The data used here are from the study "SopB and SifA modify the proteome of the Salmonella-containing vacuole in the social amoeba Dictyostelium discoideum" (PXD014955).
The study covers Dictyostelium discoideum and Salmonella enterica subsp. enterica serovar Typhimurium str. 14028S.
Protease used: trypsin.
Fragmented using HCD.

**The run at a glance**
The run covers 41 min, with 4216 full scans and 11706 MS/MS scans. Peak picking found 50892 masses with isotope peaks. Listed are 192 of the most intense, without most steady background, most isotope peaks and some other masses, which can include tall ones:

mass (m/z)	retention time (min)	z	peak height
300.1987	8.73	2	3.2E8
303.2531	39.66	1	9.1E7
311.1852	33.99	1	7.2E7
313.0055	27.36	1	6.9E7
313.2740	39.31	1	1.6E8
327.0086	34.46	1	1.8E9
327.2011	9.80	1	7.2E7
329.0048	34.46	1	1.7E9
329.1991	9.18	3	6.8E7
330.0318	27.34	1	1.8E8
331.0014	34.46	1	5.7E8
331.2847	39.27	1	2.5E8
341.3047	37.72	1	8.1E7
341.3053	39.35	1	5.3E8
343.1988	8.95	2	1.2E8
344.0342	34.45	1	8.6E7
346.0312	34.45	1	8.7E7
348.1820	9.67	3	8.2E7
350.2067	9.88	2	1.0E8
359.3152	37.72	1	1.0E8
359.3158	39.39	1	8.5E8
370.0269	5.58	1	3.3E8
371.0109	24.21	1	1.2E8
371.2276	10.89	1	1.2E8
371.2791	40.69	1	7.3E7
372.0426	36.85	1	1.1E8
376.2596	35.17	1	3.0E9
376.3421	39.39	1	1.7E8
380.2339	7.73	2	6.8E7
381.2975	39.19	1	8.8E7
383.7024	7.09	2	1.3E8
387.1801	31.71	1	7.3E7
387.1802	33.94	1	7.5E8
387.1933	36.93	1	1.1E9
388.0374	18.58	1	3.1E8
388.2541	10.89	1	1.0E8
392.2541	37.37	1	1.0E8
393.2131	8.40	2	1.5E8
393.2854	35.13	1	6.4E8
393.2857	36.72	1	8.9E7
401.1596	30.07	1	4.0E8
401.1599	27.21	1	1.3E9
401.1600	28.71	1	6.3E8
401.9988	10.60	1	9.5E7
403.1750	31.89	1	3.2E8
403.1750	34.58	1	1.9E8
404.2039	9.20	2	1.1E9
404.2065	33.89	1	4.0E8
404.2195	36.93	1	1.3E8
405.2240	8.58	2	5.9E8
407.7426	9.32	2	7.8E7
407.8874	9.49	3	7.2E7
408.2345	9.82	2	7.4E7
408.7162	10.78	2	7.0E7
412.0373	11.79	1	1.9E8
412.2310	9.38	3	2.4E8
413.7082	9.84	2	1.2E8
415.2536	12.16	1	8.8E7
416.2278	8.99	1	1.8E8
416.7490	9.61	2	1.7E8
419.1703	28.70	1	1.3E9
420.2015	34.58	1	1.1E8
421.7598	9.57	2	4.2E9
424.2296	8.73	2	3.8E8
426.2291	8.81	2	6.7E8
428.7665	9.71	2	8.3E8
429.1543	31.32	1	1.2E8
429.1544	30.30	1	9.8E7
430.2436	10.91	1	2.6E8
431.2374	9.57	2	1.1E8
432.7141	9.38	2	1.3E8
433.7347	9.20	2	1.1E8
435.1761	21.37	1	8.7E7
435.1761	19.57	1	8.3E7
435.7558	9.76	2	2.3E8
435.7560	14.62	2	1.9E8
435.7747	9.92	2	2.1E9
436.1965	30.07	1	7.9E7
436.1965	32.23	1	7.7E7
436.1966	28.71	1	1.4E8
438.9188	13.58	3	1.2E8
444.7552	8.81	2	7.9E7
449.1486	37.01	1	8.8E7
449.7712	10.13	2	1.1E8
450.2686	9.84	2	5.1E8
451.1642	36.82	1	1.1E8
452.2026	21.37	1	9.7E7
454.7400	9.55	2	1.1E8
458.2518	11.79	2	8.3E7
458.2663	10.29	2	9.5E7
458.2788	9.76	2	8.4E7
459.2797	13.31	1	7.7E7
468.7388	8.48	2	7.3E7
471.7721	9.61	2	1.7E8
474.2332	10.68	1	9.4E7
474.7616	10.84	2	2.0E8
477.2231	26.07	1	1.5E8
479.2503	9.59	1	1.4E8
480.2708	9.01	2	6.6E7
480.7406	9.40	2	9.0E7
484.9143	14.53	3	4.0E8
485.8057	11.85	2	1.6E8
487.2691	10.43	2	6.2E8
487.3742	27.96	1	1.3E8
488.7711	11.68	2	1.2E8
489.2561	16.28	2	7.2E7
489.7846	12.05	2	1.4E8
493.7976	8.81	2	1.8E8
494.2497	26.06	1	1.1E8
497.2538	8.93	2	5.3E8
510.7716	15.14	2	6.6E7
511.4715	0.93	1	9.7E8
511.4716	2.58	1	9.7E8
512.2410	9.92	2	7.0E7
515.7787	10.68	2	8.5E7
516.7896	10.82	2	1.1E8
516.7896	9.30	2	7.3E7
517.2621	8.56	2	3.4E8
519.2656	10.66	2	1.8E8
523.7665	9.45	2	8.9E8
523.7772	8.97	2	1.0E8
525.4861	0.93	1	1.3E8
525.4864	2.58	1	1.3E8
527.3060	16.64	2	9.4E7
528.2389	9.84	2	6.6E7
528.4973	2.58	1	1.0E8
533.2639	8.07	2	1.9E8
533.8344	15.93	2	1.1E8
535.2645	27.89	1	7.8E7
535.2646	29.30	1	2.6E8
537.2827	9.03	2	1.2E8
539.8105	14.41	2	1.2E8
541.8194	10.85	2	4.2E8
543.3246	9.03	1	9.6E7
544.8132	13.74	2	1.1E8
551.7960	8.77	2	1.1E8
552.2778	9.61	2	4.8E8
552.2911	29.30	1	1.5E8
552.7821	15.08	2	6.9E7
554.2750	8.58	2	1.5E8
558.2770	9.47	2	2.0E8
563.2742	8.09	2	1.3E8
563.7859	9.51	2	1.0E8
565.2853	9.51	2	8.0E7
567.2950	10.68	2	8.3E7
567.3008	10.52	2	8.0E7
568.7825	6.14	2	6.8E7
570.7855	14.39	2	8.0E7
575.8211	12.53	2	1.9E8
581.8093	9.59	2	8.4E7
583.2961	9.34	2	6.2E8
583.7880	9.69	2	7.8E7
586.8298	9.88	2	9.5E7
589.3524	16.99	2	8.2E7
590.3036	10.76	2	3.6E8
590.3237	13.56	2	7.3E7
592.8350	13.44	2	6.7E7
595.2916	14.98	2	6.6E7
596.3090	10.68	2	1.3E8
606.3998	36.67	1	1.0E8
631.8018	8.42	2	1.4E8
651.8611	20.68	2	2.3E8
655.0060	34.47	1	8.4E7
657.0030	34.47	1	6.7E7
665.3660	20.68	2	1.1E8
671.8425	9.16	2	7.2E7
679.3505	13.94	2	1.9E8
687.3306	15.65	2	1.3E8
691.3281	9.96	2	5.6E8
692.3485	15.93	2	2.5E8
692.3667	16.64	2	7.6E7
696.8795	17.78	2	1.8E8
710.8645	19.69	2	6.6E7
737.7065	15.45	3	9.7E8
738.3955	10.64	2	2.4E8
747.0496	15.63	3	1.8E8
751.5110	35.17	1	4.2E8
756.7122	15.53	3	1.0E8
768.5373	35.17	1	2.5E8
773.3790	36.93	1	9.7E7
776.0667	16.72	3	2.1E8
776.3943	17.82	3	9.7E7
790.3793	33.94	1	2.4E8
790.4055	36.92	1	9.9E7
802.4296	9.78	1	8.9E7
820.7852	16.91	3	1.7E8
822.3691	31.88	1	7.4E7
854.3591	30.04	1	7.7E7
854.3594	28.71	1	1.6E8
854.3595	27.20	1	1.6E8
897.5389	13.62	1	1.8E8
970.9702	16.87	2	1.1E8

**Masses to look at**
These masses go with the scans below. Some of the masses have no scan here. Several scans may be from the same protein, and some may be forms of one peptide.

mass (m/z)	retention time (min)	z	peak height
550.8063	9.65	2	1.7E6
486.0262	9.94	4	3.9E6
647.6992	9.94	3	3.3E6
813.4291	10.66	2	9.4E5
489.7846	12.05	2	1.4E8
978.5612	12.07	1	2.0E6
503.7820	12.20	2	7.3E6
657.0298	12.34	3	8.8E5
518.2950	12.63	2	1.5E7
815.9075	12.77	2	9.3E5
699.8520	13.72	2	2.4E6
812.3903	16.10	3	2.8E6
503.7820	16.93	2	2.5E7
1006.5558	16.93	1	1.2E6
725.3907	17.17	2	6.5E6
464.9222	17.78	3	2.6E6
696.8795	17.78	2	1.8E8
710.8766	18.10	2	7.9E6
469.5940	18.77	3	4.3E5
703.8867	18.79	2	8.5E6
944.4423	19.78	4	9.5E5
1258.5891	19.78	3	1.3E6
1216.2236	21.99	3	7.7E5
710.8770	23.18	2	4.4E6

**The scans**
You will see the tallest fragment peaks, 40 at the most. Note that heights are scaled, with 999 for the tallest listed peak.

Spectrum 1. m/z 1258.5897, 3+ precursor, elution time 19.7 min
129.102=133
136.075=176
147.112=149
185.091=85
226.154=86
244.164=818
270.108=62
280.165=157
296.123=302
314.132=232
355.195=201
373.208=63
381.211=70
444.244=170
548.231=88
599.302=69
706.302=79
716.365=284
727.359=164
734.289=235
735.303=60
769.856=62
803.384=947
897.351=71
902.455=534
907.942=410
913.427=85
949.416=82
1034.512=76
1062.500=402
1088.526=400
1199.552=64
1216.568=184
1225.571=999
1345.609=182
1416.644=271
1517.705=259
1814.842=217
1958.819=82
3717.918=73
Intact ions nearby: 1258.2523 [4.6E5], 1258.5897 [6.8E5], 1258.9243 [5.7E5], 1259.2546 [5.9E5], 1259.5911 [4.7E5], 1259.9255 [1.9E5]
Call: KSDIFQDDIYPDTYAGEPSLTAEQWVSGTNAEPK via the M+1 peak
Posterior probability: 90%
Could also be: none in contention
Interpreted peaks:
129.102=133 <y1-H2O>
136.075=176 <imm. Y>
147.112=149 <y1>
185.091=85 <PS internal>
226.154=86 <y2-H2O>
244.164=818 <y2>
270.108=62 <unknown>
280.165=157 <unknown>
296.123=302 <unknown>
314.132=232 <b3-NH3>
355.195=201 <y3-H2O>
373.208=63 <y3>
381.211=70 <unknown>
444.244=170 <b4>
548.231=88 <PDTYA internal>
599.302=69 <PSLTAE internal>
706.302=79 <unknown>
716.365=284 <y7>
727.359=164 <unknown>
734.289=235 <unknown>
735.303=60 <unknown>
769.856=62 <b13(2+)>
803.384=947 <y8>
897.351=71 <unknown>
902.455=534 <y9>
907.942=410 <y17(2+)>
913.427=85 <unknown>
949.416=82 <b8>
1034.512=76 <a9>
1062.500=402 <b9>
1088.526=400 <y10>
1199.552=64 <y11-NH3>
1216.568=184 <unknown>
1225.571=999 <b10>
1345.609=182 <unknown>
1416.644=271 <unknown>
1517.705=259 <y14>
1814.842=217 <unknown>
1958.819=82 <unknown>
3717.918=73 <unknown>

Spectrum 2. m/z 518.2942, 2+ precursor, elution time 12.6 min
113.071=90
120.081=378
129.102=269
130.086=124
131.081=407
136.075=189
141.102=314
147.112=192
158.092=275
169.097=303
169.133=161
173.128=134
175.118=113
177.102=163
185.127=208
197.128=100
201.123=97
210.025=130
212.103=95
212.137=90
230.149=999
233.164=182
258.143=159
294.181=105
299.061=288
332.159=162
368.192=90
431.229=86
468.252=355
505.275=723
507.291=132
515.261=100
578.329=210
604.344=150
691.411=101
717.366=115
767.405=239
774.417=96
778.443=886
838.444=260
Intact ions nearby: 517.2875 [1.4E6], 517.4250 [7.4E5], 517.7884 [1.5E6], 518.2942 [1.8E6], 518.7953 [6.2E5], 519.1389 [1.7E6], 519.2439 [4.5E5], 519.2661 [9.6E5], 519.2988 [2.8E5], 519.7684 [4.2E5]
Call: (+57.02)-TVSLAGGFVK
Posterior probability: 55%
Could also be: none in contention
Interpreted peaks:
113.071=90 <unknown>
120.081=378 <imm. F>
129.102=269 <y1-H2O>
130.086=124 <y1-NH3>
131.081=407 <a1>
136.075=189 <unknown>
141.102=314 <unknown>
147.112=192 <y1>
158.092=275 <unknown>
169.097=303 <unknown>
169.133=161 <unknown>
173.128=134 <unknown>
175.118=113 <unknown>
177.102=163 <unknown>
185.127=208 <unknown>
197.128=100 <unknown>
201.123=97 <unknown>
210.025=130 <unknown>
212.103=95 <unknown>
212.137=90 <unknown>
230.149=999 <a2>
233.164=182 <unknown>
258.143=159 <b2>
294.181=105 <unknown>
299.061=288 <unknown>
332.159=162 <unknown>
368.192=90 <unknown>
431.229=86 <unknown>
468.252=355 <unknown>
505.275=723 <unknown>
507.291=132 <y5>
515.261=100 <unknown>
578.329=210 <y6>
604.344=150 <unknown>
691.411=101 <y7>
717.366=115 <unknown>
767.405=239 <unknown>
774.417=96 <unknown>
778.443=886 <y8>
838.444=260 <unknown>

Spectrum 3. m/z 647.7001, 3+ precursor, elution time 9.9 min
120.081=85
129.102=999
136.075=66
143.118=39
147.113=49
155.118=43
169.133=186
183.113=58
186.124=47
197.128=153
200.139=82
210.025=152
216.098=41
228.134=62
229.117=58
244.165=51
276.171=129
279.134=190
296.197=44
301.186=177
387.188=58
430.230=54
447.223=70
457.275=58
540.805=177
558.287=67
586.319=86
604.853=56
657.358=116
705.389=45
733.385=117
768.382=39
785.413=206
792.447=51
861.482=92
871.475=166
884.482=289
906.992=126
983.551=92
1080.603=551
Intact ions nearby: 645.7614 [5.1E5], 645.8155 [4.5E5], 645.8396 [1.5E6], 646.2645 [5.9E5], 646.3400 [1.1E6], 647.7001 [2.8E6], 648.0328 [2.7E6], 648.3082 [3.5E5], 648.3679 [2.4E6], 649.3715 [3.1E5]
Call: KASAVEFKPVVQVQEGPK
Posterior probability: 99%
Could also be: none in contention
Interpreted peaks:
120.081=85 <imm. F>
129.102=999 <y1-H2O>
136.075=66 <unknown>
143.118=39 <unknown>
147.113=49 <y1>
155.118=43 <unknown>
169.133=186 <PV-CO internal>
183.113=58 <b2-NH3>
186.124=47 <unknown>
197.128=153 <PV internal>
200.139=82 <b2>
210.025=152 <unknown>
216.098=41 <unknown>
228.134=62 <VQ internal>
229.117=58 <VE internal>
244.165=51 <y2>
276.171=129 <FK internal>
279.134=190 <unknown>
296.197=44 <PVV internal>
301.186=177 <y3>
387.188=58 <SAVE internal>
430.230=54 <y4>
447.223=70 <AVEF internal>
457.275=58 <b5>
540.805=177 <y10(2+)>
558.287=67 <y5>
586.319=86 <b6>
604.853=56 <y11(2+)>
657.358=116 <y6>
705.389=45 <a7>
733.385=117 <b7>
768.382=39 <y7-NH3>
785.413=206 <y7>
792.447=51 <y14(2+)>
861.482=92 <b8>
871.475=166 <y16(2+)>
884.482=289 <y8>
906.992=126 <y17(2+)>
983.551=92 <y9>
1080.603=551 <y10>

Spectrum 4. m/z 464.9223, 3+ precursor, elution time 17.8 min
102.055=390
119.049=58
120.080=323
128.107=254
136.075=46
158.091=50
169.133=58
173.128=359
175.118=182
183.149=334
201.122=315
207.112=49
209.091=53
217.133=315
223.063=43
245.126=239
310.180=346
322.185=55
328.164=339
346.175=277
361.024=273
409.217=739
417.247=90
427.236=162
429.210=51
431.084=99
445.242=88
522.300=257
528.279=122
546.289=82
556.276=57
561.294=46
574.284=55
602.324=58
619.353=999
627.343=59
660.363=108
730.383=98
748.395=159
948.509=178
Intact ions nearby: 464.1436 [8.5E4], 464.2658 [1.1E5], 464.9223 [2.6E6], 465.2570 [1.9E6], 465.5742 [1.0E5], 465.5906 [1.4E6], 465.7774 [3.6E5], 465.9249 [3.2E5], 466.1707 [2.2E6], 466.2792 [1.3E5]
Call: VTPFTVEPISFR
Posterior probability: 99%
Could also be: none in contention
Interpreted peaks:
102.055=390 <imm. E>
119.049=58 <unknown>
120.080=323 <imm. F>
128.107=254 <unknown>
136.075=46 <unknown>
158.091=50 <y1-NH3>
169.133=58 <unknown>
173.128=359 <a2>
175.118=182 <y1>
183.149=334 <unknown>
201.122=315 <b2>
207.112=49 <unknown>
209.091=53 <unknown>
217.133=315 <PF-CO internal>
223.063=43 <unknown>
245.126=239 <PF internal>
310.180=346 <y5(2+)>
322.185=55 <y2>
328.164=339 <TPF-H2O internal>
346.175=277 <TPF internal>
361.024=273 <unknown>
409.217=739 <y3>
417.247=90 <a4>
427.236=162 <b4-H2O>
429.210=51 <unknown>
431.084=99 <unknown>
445.242=88 <b4>
522.300=257 <y4>
528.279=122 <b5-H2O>
546.289=82 <b5>
556.276=57 <unknown>
561.294=46 <unknown>
574.284=55 <PFTVE internal>
602.324=58 <y5-NH3>
619.353=999 <y5>
627.343=59 <b6-H2O>
660.363=108 <unknown>
730.383=98 <y6-H2O>
748.395=159 <y6>
948.509=178 <y8>

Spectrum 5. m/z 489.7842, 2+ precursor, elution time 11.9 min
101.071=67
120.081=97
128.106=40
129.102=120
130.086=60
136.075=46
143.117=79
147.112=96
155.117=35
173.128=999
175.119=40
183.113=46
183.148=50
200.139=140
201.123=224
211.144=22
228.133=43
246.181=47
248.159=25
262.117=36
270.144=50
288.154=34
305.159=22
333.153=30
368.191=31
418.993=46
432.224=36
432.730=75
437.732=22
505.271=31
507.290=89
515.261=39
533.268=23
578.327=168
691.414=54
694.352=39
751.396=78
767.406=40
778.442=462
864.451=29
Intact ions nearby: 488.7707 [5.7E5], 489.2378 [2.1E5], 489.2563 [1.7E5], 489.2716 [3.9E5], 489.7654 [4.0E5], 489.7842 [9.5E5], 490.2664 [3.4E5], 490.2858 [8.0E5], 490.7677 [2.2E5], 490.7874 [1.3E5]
Call: TVSLAGGFVK
Posterior probability: 99%
Could also be: none in contention
Interpreted peaks:
101.071=67 <unknown>
120.081=97 <imm. F>
128.106=40 <unknown>
129.102=120 <y1-H2O>
130.086=60 <y1-NH3>
136.075=46 <unknown>
143.117=79 <unknown>
147.112=96 <y1>
155.117=35 <unknown>
173.128=999 <a2>
175.119=40 <unknown>
183.113=46 <b2-H2O>
183.148=50 <unknown>
200.139=140 <unknown>
201.123=224 <b2>
211.144=22 <unknown>
228.133=43 <unknown>
246.181=47 <y2>
248.159=25 <unknown>
262.117=36 <GGF internal>
270.144=50 <b3-H2O>
288.154=34 <b3>
305.159=22 <unknown>
333.153=30 <AGGF internal>
368.191=31 <unknown>
418.993=46 <unknown>
432.224=36 <unknown>
432.730=75 <unknown>
437.732=22 <unknown>
505.271=31 <unknown>
507.290=89 <y5>
515.261=39 <unknown>
533.268=23 <unknown>
578.327=168 <y6>
691.414=54 <y7>
694.352=39 <unknown>
751.396=78 <unknown>
767.406=40 <unknown>
778.442=462 <y8>
864.451=29 <unknown>

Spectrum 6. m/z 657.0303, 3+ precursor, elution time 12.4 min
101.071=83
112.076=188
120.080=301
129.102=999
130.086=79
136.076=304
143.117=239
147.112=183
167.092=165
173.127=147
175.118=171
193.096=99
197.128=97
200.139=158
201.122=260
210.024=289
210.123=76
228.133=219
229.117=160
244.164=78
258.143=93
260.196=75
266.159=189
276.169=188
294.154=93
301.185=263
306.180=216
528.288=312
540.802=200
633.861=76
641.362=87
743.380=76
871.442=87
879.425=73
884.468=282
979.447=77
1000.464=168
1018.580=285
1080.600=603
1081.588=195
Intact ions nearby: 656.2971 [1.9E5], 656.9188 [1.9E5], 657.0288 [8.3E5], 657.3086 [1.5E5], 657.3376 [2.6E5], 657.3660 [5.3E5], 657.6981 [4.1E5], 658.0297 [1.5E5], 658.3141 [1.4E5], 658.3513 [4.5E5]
Call: KAS(+27.99)AVEFKPVVQVQEGPK
Posterior probability: 15%
Could also be: (+27.99)-KASAVEFKPVVQVQEGPK - 10%; K(+27.99)ASAVEFKPVVQVQEGPK - 10%
These differ only in where the modification sits.
Interpreted peaks, assuming the first:
101.071=83 <imm. Q>
112.076=188 <unknown>
120.080=301 <imm. F>
129.102=999 <y1-H2O>
130.086=79 <y1-NH3>
136.076=304 <unknown>
143.117=239 <unknown>
147.112=183 <y1>
167.092=165 <unknown>
173.127=147 <unknown>
175.118=171 <unknown>
193.096=99 <unknown>
197.128=97 <unknown>
200.139=158 <b2>
201.122=260 <unknown>
210.024=289 <unknown>
210.123=76 <unknown>
228.133=219 <unknown>
229.117=160 <unknown>
244.164=78 <y2>
258.143=93 <unknown>
260.196=75 <unknown>
266.159=189 <unknown>
276.169=188 <unknown>
294.154=93 <unknown>
301.185=263 <y3>
306.180=216 <unknown>
528.288=312 <unknown>
540.802=200 <y10(2+)>
633.861=76 <unknown>
641.362=87 <unknown>
743.380=76 <unknown>
871.442=87 <unknown>
879.425=73 <unknown>
884.468=282 <y8>
979.447=77 <unknown>
1000.464=168 <unknown>
1018.580=285 <unknown>
1080.600=603 <y10>
1081.588=195 <unknown>

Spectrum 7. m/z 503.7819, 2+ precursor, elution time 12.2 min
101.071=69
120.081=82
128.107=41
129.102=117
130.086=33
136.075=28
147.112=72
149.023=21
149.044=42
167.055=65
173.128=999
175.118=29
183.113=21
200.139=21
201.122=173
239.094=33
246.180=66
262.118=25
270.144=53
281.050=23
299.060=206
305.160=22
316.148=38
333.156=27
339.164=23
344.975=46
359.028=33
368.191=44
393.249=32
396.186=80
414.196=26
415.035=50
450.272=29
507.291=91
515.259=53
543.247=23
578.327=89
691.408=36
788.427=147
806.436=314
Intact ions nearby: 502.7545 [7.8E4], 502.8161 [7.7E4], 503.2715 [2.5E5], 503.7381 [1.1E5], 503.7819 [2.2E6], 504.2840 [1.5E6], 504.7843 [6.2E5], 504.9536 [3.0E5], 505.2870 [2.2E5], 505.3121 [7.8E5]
Against scan 5, the neutral mass is about 28.00 Da heavier. Shared peaks include scan 5's b2, y1, y2, y5, y6 and y7. Shifted by that mass: that scan's b3 to 316.148, y8 to 806.436.
Call: TVS(+27.99)LAGGFVK
Posterior probability: 90%
Could also be: none in contention
Interpreted peaks:
101.071=69 <unknown>
120.081=82 <imm. F>
128.107=41 <unknown>
129.102=117 <y1-H2O>
130.086=33 <y1-NH3>
136.075=28 <unknown>
147.112=72 <y1>
149.023=21 <unknown>
149.044=42 <unknown>
167.055=65 <unknown>
173.128=999 <a2>
175.118=29 <unknown>
183.113=21 <b2-H2O>
200.139=21 <unknown>
201.122=173 <b2>
239.094=33 <unknown>
246.180=66 <y2>
262.118=25 <GGF internal>
270.144=53 <unknown>
281.050=23 <unknown>
299.060=206 <unknown>
305.160=22 <unknown>
316.148=38 <b3>
333.156=27 <AGGF internal>
339.164=23 <unknown>
344.975=46 <unknown>
359.028=33 <unknown>
368.191=44 <unknown>
393.249=32 <y3>
396.186=80 <unknown>
414.196=26 <unknown>
415.035=50 <unknown>
450.272=29 <y4>
507.291=91 <y5>
515.259=53 <unknown>
543.247=23 <unknown>
578.327=89 <y6>
691.408=36 <y7>
788.427=147 <y8-H2O>
806.436=314 <y8>

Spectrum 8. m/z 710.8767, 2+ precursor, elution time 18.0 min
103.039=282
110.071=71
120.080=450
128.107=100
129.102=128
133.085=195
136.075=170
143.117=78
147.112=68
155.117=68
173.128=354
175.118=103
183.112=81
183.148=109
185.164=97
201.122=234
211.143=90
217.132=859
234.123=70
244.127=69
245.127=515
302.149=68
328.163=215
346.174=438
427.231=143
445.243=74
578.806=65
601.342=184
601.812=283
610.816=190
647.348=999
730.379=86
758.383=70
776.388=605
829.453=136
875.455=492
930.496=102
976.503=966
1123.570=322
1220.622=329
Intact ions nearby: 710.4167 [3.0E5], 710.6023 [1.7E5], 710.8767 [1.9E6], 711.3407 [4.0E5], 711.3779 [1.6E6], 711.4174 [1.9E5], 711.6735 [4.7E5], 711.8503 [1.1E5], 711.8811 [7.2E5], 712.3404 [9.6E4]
Against scan 4, the neutral mass is about 27.99 Da heavier. Recurring here: that scan's b2, b4 and y1. Shifted by that mass: scan 4's y5 to 647.348, y6 to 776.388, y8 to 976.503.
Call: VTPFTVEPIS(+27.99)FR
Posterior probability: 85%
Could also be: none in contention
Interpreted peaks:
103.039=282 <unknown>
110.071=71 <unknown>
120.080=450 <imm. F>
128.107=100 <unknown>
129.102=128 <unknown>
133.085=195 <unknown>
136.075=170 <unknown>
143.117=78 <unknown>
147.112=68 <unknown>
155.117=68 <unknown>
173.128=354 <a2>
175.118=103 <y1>
183.112=81 <b2-H2O>
183.148=109 <PI-CO internal>
185.164=97 <unknown>
201.122=234 <b2>
211.143=90 <PI internal>
217.132=859 <PF-CO internal>
234.123=70 <unknown>
244.127=69 <unknown>
245.127=515 <PF internal>
302.149=68 <unknown>
328.163=215 <TPF-H2O internal>
346.174=438 <TPF internal>
427.231=143 <b4-H2O>
445.243=74 <b4>
578.806=65 <unknown>
601.342=184 <unknown>
601.812=283 <y10-H2O(2+)>
610.816=190 <y10(2+)>
647.348=999 <y5>
730.379=86 <unknown>
758.383=70 <y6-H2O>
776.388=605 <y6>
829.453=136 <unknown>
875.455=492 <y7>
930.496=102 <unknown>
976.503=966 <y8>
1123.570=322 <y9>
1220.622=329 <y10>

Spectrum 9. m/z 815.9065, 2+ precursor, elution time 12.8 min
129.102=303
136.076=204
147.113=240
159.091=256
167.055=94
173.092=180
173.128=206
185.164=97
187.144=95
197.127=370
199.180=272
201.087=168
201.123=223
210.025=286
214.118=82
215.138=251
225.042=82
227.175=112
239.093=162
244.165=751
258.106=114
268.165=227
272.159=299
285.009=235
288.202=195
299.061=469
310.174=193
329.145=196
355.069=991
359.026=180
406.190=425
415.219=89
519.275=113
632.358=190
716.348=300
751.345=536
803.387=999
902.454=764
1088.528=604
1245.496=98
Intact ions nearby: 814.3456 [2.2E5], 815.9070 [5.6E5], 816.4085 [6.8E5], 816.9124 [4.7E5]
Call: LTAEQWVSGTNAEPK
Posterior probability: 99%
Could also be: none in contention
Interpreted peaks:
129.102=303 <y1-H2O>
136.076=204 <unknown>
147.113=240 <y1>
159.091=256 <imm. W>
167.055=94 <unknown>
173.092=180 <TA internal>
173.128=206 <unknown>
185.164=97 <unknown>
187.144=95 <a2>
197.127=370 <b2-H2O>
199.180=272 <unknown>
201.087=168 <AE internal>
201.123=223 <unknown>
210.025=286 <unknown>
214.118=82 <unknown>
215.138=251 <b2>
225.042=82 <unknown>
227.175=112 <unknown>
239.093=162 <unknown>
244.165=751 <y2>
258.106=114 <EQ internal>
268.165=227 <b3-H2O>
272.159=299 <unknown>
285.009=235 <unknown>
288.202=195 <unknown>
299.061=469 <unknown>
310.174=193 <unknown>
329.145=196 <AEQ internal>
355.069=991 <unknown>
359.026=180 <unknown>
406.190=425 <unknown>
415.219=89 <b4>
519.275=113 <unknown>
632.358=190 <unknown>
716.348=300 <y7>
751.345=536 <unknown>
803.387=999 <y8>
902.454=764 <y9>
1088.528=604 <y10>
1245.496=98 <unknown>

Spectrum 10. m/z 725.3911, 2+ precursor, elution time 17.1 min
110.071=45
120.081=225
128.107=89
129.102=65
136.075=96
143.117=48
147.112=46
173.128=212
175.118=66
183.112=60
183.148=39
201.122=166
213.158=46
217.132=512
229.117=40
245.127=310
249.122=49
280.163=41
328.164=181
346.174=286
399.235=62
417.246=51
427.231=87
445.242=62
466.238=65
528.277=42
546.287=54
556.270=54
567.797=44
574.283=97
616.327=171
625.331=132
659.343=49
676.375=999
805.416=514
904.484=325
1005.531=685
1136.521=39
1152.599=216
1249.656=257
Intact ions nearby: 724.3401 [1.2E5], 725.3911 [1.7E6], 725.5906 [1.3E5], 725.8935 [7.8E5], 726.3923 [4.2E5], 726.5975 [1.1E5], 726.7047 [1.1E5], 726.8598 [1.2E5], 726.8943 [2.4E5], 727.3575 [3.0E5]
Call: unidentified

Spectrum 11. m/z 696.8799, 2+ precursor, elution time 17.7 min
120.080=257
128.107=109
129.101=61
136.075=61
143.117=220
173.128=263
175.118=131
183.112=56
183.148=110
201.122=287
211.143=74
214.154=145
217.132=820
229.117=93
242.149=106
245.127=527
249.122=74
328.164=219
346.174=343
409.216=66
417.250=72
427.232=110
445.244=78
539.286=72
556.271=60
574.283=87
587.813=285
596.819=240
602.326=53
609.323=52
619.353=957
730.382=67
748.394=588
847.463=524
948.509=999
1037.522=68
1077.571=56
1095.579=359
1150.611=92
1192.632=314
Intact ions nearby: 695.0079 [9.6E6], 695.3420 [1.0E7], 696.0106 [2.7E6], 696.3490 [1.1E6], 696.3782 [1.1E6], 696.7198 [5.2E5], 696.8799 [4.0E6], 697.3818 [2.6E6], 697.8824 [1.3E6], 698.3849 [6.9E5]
Same neutral mass as scan 4, in a different charge state and at about the same time. Recurring here: that scan's b2, b4, y1, y3, y5, y6 and y8.
Call: VTPFTVEPISFR
Posterior probability: 99%
Could also be: none in contention
Interpreted peaks:
120.080=257 <imm. F>
128.107=109 <unknown>
129.101=61 <unknown>
136.075=61 <unknown>
143.117=220 <unknown>
173.128=263 <a2>
175.118=131 <y1>
183.112=56 <b2-H2O>
183.148=110 <PI-CO internal>
201.122=287 <b2>
211.143=74 <PI internal>
214.154=145 <unknown>
217.132=820 <PF-CO internal>
229.117=93 <VE internal>
242.149=106 <unknown>
245.127=527 <PF internal>
249.122=74 <FT internal>
328.164=219 <TPF-H2O internal>
346.174=343 <TPF internal>
409.216=66 <y3>
417.250=72 <a4>
427.232=110 <b4-H2O>
445.244=78 <b4>
539.286=72 <y9-H2O(2+)>
556.271=60 <unknown>
574.283=87 <PFTVE internal>
587.813=285 <y10-H2O(2+)>
596.819=240 <y10(2+)>
602.326=53 <y5-NH3>
609.323=52 <unknown>
619.353=957 <y5>
730.382=67 <y6-H2O>
748.394=588 <y6>
847.463=524 <y7>
948.509=999 <y8>
1037.522=68 <unknown>
1077.571=56 <y9-H2O>
1095.579=359 <y9>
1150.611=92 <unknown>
1192.632=314 <y10>

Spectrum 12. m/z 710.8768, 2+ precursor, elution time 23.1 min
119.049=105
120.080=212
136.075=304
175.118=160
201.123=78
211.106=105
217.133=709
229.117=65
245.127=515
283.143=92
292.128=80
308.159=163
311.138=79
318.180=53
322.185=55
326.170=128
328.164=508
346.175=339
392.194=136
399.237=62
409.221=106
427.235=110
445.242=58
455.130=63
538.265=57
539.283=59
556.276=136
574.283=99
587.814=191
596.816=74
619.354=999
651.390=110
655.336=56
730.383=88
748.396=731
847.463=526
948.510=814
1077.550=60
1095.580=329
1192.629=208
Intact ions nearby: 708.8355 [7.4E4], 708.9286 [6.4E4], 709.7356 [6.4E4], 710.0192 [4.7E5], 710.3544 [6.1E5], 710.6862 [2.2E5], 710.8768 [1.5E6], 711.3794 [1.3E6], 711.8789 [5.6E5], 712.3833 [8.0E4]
Against scan 11, this peptide measures about 27.99 Da heavier. Recurring here: scan 11's y3, y5, y6, y7, y8, y9, y10 and y10(2+). Moved by the same mass: scan 11's b2 to 229.117.
Call: (+27.99)-VTPFTVEPISFR
Posterior probability: 85%
Could also be: none in contention
Interpreted peaks:
119.049=105 <unknown>
120.080=212 <imm. F>
136.075=304 <unknown>
175.118=160 <y1>
201.123=78 <a2>
211.106=105 <b2-H2O>
217.133=709 <PF-CO internal>
229.117=65 <b2>
245.127=515 <PF internal>
283.143=92 <unknown>
292.128=80 <unknown>
308.159=163 <b3-H2O>
311.138=79 <unknown>
318.180=53 <unknown>
322.185=55 <y2>
326.170=128 <b3>
328.164=508 <TPF-H2O internal>
346.175=339 <TPF internal>
392.194=136 <y3-NH3>
399.237=62 <unknown>
409.221=106 <y3>
427.235=110 <unknown>
445.242=58 <PFTV internal>
455.130=63 <unknown>
538.265=57 <unknown>
539.283=59 <y9-H2O(2+)>
556.276=136 <b5-H2O>
574.283=99 <b5>
587.814=191 <y10-H2O(2+)>
596.816=74 <y10(2+)>
619.354=999 <y5>
651.390=110 <unknown>
655.336=56 <b6-H2O>
730.383=88 <y6-H2O>
748.396=731 <y6>
847.463=526 <y7>
948.510=814 <y8>
1077.550=60 <unknown>
1095.580=329 <y9>
1192.629=208 <y10>

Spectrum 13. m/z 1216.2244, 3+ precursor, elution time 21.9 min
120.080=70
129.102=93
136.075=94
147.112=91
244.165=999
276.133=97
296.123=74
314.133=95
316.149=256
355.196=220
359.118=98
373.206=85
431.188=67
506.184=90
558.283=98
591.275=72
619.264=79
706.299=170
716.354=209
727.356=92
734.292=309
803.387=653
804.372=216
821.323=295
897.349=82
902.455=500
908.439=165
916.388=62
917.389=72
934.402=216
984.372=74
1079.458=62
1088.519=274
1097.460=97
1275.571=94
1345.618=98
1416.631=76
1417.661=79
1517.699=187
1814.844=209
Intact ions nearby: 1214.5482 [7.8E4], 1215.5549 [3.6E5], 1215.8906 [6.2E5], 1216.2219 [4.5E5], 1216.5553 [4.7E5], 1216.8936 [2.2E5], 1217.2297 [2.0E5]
Call: SDIFQDDIYPDTYAGEPSLTAEQWVSGTNAEPK via the M+2 peak
Posterior probability: 98%
Could also be: none in contention
Interpreted peaks:
120.080=70 <imm. F>
129.102=93 <y1-H2O>
136.075=94 <imm. Y>
147.112=91 <y1>
244.165=999 <y2>
276.133=97 <FQ internal>
296.123=74 <PDT-H2O internal>
314.133=95 <PDT internal>
316.149=256 <b3>
355.196=220 <y3-H2O>
359.118=98 <QDD internal>
373.206=85 <y3>
431.188=67 <unknown>
506.184=90 <FQDD internal>
558.283=98 <y5>
591.275=72 <b5>
619.264=79 <unknown>
706.299=170 <b6>
716.354=209 <y7>
727.356=92 <unknown>
734.292=309 <unknown>
803.387=653 <y8>
804.372=216 <unknown>
821.323=295 <b7>
897.349=82 <unknown>
902.455=500 <y9>
908.439=165 <unknown>
916.388=62 <b8-H2O>
917.389=72 <b8-NH3>
934.402=216 <b8>
984.372=74 <unknown>
1079.458=62 <b9-H2O>
1088.519=274 <y10>
1097.460=97 <b9>
1275.571=94 <unknown>
1345.618=98 <y12>
1416.631=76 <unknown>
1417.661=79 <unknown>
1517.699=187 <y14>
1814.844=209 <unknown>

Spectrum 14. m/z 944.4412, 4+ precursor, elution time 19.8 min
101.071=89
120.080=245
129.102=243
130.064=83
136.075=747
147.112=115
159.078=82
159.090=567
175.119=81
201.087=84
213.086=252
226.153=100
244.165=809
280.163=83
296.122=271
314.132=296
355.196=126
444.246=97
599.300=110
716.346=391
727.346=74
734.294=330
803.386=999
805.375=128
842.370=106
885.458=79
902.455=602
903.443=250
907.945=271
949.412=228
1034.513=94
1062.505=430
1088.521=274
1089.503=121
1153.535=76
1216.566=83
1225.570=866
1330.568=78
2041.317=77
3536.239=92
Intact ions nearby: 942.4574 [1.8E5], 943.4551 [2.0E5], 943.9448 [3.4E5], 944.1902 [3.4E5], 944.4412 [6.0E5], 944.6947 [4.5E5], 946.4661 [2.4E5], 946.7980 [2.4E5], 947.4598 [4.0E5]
Call: KSDIFQDDIYPDTYAGEPSLTAEQWVSGTNAEPK via the M+2 peak
Posterior probability: 90%
Could also be: none in contention
Interpreted peaks:
101.071=89 <imm. Q>
120.080=245 <imm. F>
129.102=243 <y1-H2O>
130.064=83 <unknown>
136.075=747 <imm. Y>
147.112=115 <y1>
159.078=82 <unknown>
159.090=567 <imm. W>
175.119=81 <unknown>
201.087=84 <AE internal>
213.086=252 <PD internal>
226.153=100 <y2-H2O>
244.165=809 <y2>
280.163=83 <unknown>
296.122=271 <unknown>
314.132=296 <b3-NH3>
355.196=126 <y3-H2O>
444.246=97 <b4>
599.300=110 <PSLTAE internal>
716.346=391 <unknown>
727.346=74 <unknown>
734.294=330 <unknown>
803.386=999 <y8>
805.375=128 <unknown>
842.370=106 <b14-H2O(2+)>
885.458=79 <unknown>
902.455=602 <y9>
903.443=250 <unknown>
907.945=271 <y17(2+)>
949.412=228 <unknown>
1034.513=94 <a9>
1062.505=430 <b9>
1088.521=274 <unknown>
1089.503=121 <unknown>
1153.535=76 <unknown>
1216.566=83 <unknown>
1225.570=866 <b10>
1330.568=78 <unknown>
2041.317=77 <unknown>
3536.239=92 <unknown>

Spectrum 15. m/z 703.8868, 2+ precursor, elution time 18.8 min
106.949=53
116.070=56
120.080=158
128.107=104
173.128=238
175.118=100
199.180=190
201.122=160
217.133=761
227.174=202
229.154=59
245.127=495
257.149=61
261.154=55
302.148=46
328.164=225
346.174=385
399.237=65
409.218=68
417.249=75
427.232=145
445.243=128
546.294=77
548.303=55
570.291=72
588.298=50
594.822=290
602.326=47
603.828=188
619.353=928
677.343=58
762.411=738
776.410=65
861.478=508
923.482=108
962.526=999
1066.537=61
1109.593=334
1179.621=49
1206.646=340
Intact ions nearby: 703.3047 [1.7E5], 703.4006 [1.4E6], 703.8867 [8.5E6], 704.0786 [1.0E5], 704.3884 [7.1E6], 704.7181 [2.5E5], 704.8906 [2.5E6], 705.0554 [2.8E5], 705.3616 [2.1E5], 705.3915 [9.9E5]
Against scan 11, this peptide measures about 14.01 Da heavier. The peaks in common include that scan's b2, b4, y1, y3 and y5. Shifted by that mass: that scan's y6 to 762.411, y7 to 861.478, y8 to 962.526, y9 to 1109.593, y10 to 1206.646.
Call: VTPFTVE(+14.02)PISFR
Posterior probability: 90%
Could also be: none in contention
Interpreted peaks:
106.949=53 <unknown>
116.070=56 <unknown>
120.080=158 <imm. F>
128.107=104 <unknown>
173.128=238 <a2>
175.118=100 <y1>
199.180=190 <unknown>
201.122=160 <b2>
217.133=761 <PF-CO internal>
227.174=202 <unknown>
229.154=59 <unknown>
245.127=495 <PF internal>
257.149=61 <unknown>
261.154=55 <unknown>
302.148=46 <unknown>
328.164=225 <TPF-H2O internal>
346.174=385 <TPF internal>
399.237=65 <unknown>
409.218=68 <y3>
417.249=75 <a4>
427.232=145 <b4-H2O>
445.243=128 <b4>
546.294=77 <b5>
548.303=55 <unknown>
570.291=72 <unknown>
588.298=50 <PFTVE(+14.02) internal>
594.822=290 <y10-H2O(2+)>
602.326=47 <y5-NH3>
603.828=188 <y10(2+)>
619.353=928 <y5>
677.343=58 <unknown>
762.411=738 <y6>
776.410=65 <unknown>
861.478=508 <y7>
923.482=108 <unknown>
962.526=999 <y8>
1066.537=61 <unknown>
1109.593=334 <y9>
1179.621=49 <unknown>
1206.646=340 <y10>

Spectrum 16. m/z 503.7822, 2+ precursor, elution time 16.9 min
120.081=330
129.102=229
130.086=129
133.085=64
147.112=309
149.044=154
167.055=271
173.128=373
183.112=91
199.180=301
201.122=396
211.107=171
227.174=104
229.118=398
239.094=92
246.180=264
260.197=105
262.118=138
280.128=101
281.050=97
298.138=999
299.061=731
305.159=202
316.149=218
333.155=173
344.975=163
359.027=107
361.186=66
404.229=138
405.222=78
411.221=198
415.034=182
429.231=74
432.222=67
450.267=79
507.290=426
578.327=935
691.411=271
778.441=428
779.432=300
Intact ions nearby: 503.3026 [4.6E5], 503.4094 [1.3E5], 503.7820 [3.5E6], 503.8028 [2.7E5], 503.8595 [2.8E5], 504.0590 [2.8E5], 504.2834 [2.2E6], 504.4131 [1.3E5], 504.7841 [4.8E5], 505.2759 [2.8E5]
The same precursor as scan 7, but 5 min later. A modification may sit on another residue here, which would move the fragments between the two sites. The peaks in common include that scan's b3, y1, y2, y4, y5, y6 and y7.
Call: (+27.99)-TVSLAGGFVK
Posterior probability: 85%
Could also be: T(+27.99)VSLAGGFVK - 5%
These differ only in where the modification sits.
Interpreted peaks, assuming the first:
120.081=330 <imm. F>
129.102=229 <y1-H2O>
130.086=129 <y1-NH3>
133.085=64 <unknown>
147.112=309 <y1>
149.044=154 <unknown>
167.055=271 <unknown>
173.128=373 <unknown>
183.112=91 <unknown>
199.180=301 <unknown>
201.122=396 <a2>
211.107=171 <b2-H2O>
227.174=104 <unknown>
229.118=398 <b2>
239.094=92 <unknown>
246.180=264 <y2>
260.197=105 <unknown>
262.118=138 <GGF internal>
280.128=101 <unknown>
281.050=97 <unknown>
298.138=999 <b3-H2O>
299.061=731 <unknown>
305.159=202 <unknown>
316.149=218 <b3>
333.155=173 <AGGF internal>
344.975=163 <unknown>
359.027=107 <unknown>
361.186=66 <GGFV internal>
404.229=138 <unknown>
405.222=78 <unknown>
411.221=198 <b4-H2O>
415.034=182 <unknown>
429.231=74 <b4>
432.222=67 <unknown>
450.267=79 <y4>
507.290=426 <y5>
578.327=935 <y6>
691.411=271 <y7>
778.441=428 <y8>
779.432=300 <unknown>

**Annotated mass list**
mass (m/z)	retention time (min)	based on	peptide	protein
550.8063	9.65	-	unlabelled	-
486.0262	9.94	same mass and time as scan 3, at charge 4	KASAVEFKPVVQVQEGPK	corA
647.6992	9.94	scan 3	KASAVEFKPVVQVQEGPK	corA
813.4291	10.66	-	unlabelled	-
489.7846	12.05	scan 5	TVSLAGGFVK	corA
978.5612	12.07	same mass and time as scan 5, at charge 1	TVSLAGGFVK	corA
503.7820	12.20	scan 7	TVS(+27.99)LAGGFVK	corA
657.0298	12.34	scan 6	KAS(+27.99)AVEFKPVVQVQEGPK (only a guess)	corA, if the peptide is right
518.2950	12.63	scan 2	(+57.02)-TVSLAGGFVK (uncertain)	corA, if the peptide is right
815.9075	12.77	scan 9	LTAEQWVSGTNAEPK	corA
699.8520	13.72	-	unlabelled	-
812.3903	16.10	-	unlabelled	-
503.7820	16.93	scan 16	(+27.99)-TVSLAGGFVK (site uncertain)	corA
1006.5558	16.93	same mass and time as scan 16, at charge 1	(+27.99)-TVSLAGGFVK (site uncertain)	corA
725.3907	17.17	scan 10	unlabelled	-
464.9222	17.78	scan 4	VTPFTVEPISFR	corA
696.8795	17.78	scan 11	VTPFTVEPISFR	corA
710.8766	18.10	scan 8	VTPFTVEPIS(+27.99)FR	corA
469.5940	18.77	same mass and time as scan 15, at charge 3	VTPFTVE(+14.02)PISFR	corA
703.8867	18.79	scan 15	VTPFTVE(+14.02)PISFR	corA
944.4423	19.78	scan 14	KSDIFQDDIYPDTYAGEPSLTAEQWVSGTNAEPK via the M+2 peak	corA
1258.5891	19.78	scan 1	KSDIFQDDIYPDTYAGEPSLTAEQWVSGTNAEPK via the M+1 peak	corA
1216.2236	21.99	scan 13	SDIFQDDIYPDTYAGEPSLTAEQWVSGTNAEPK via the M+2 peak	corA
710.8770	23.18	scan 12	(+27.99)-VTPFTVEPISFR	corA

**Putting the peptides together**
- Scans 1, 3, 4, 5, 7, 8, 9, 11, 12, 13, 14, 15 and 16: 6 peptides of Coronin-A (corA, P27133). These scans cover residues 334-345 and 349-410 of its 445 residues. Scans 2 and 6 may belong here too.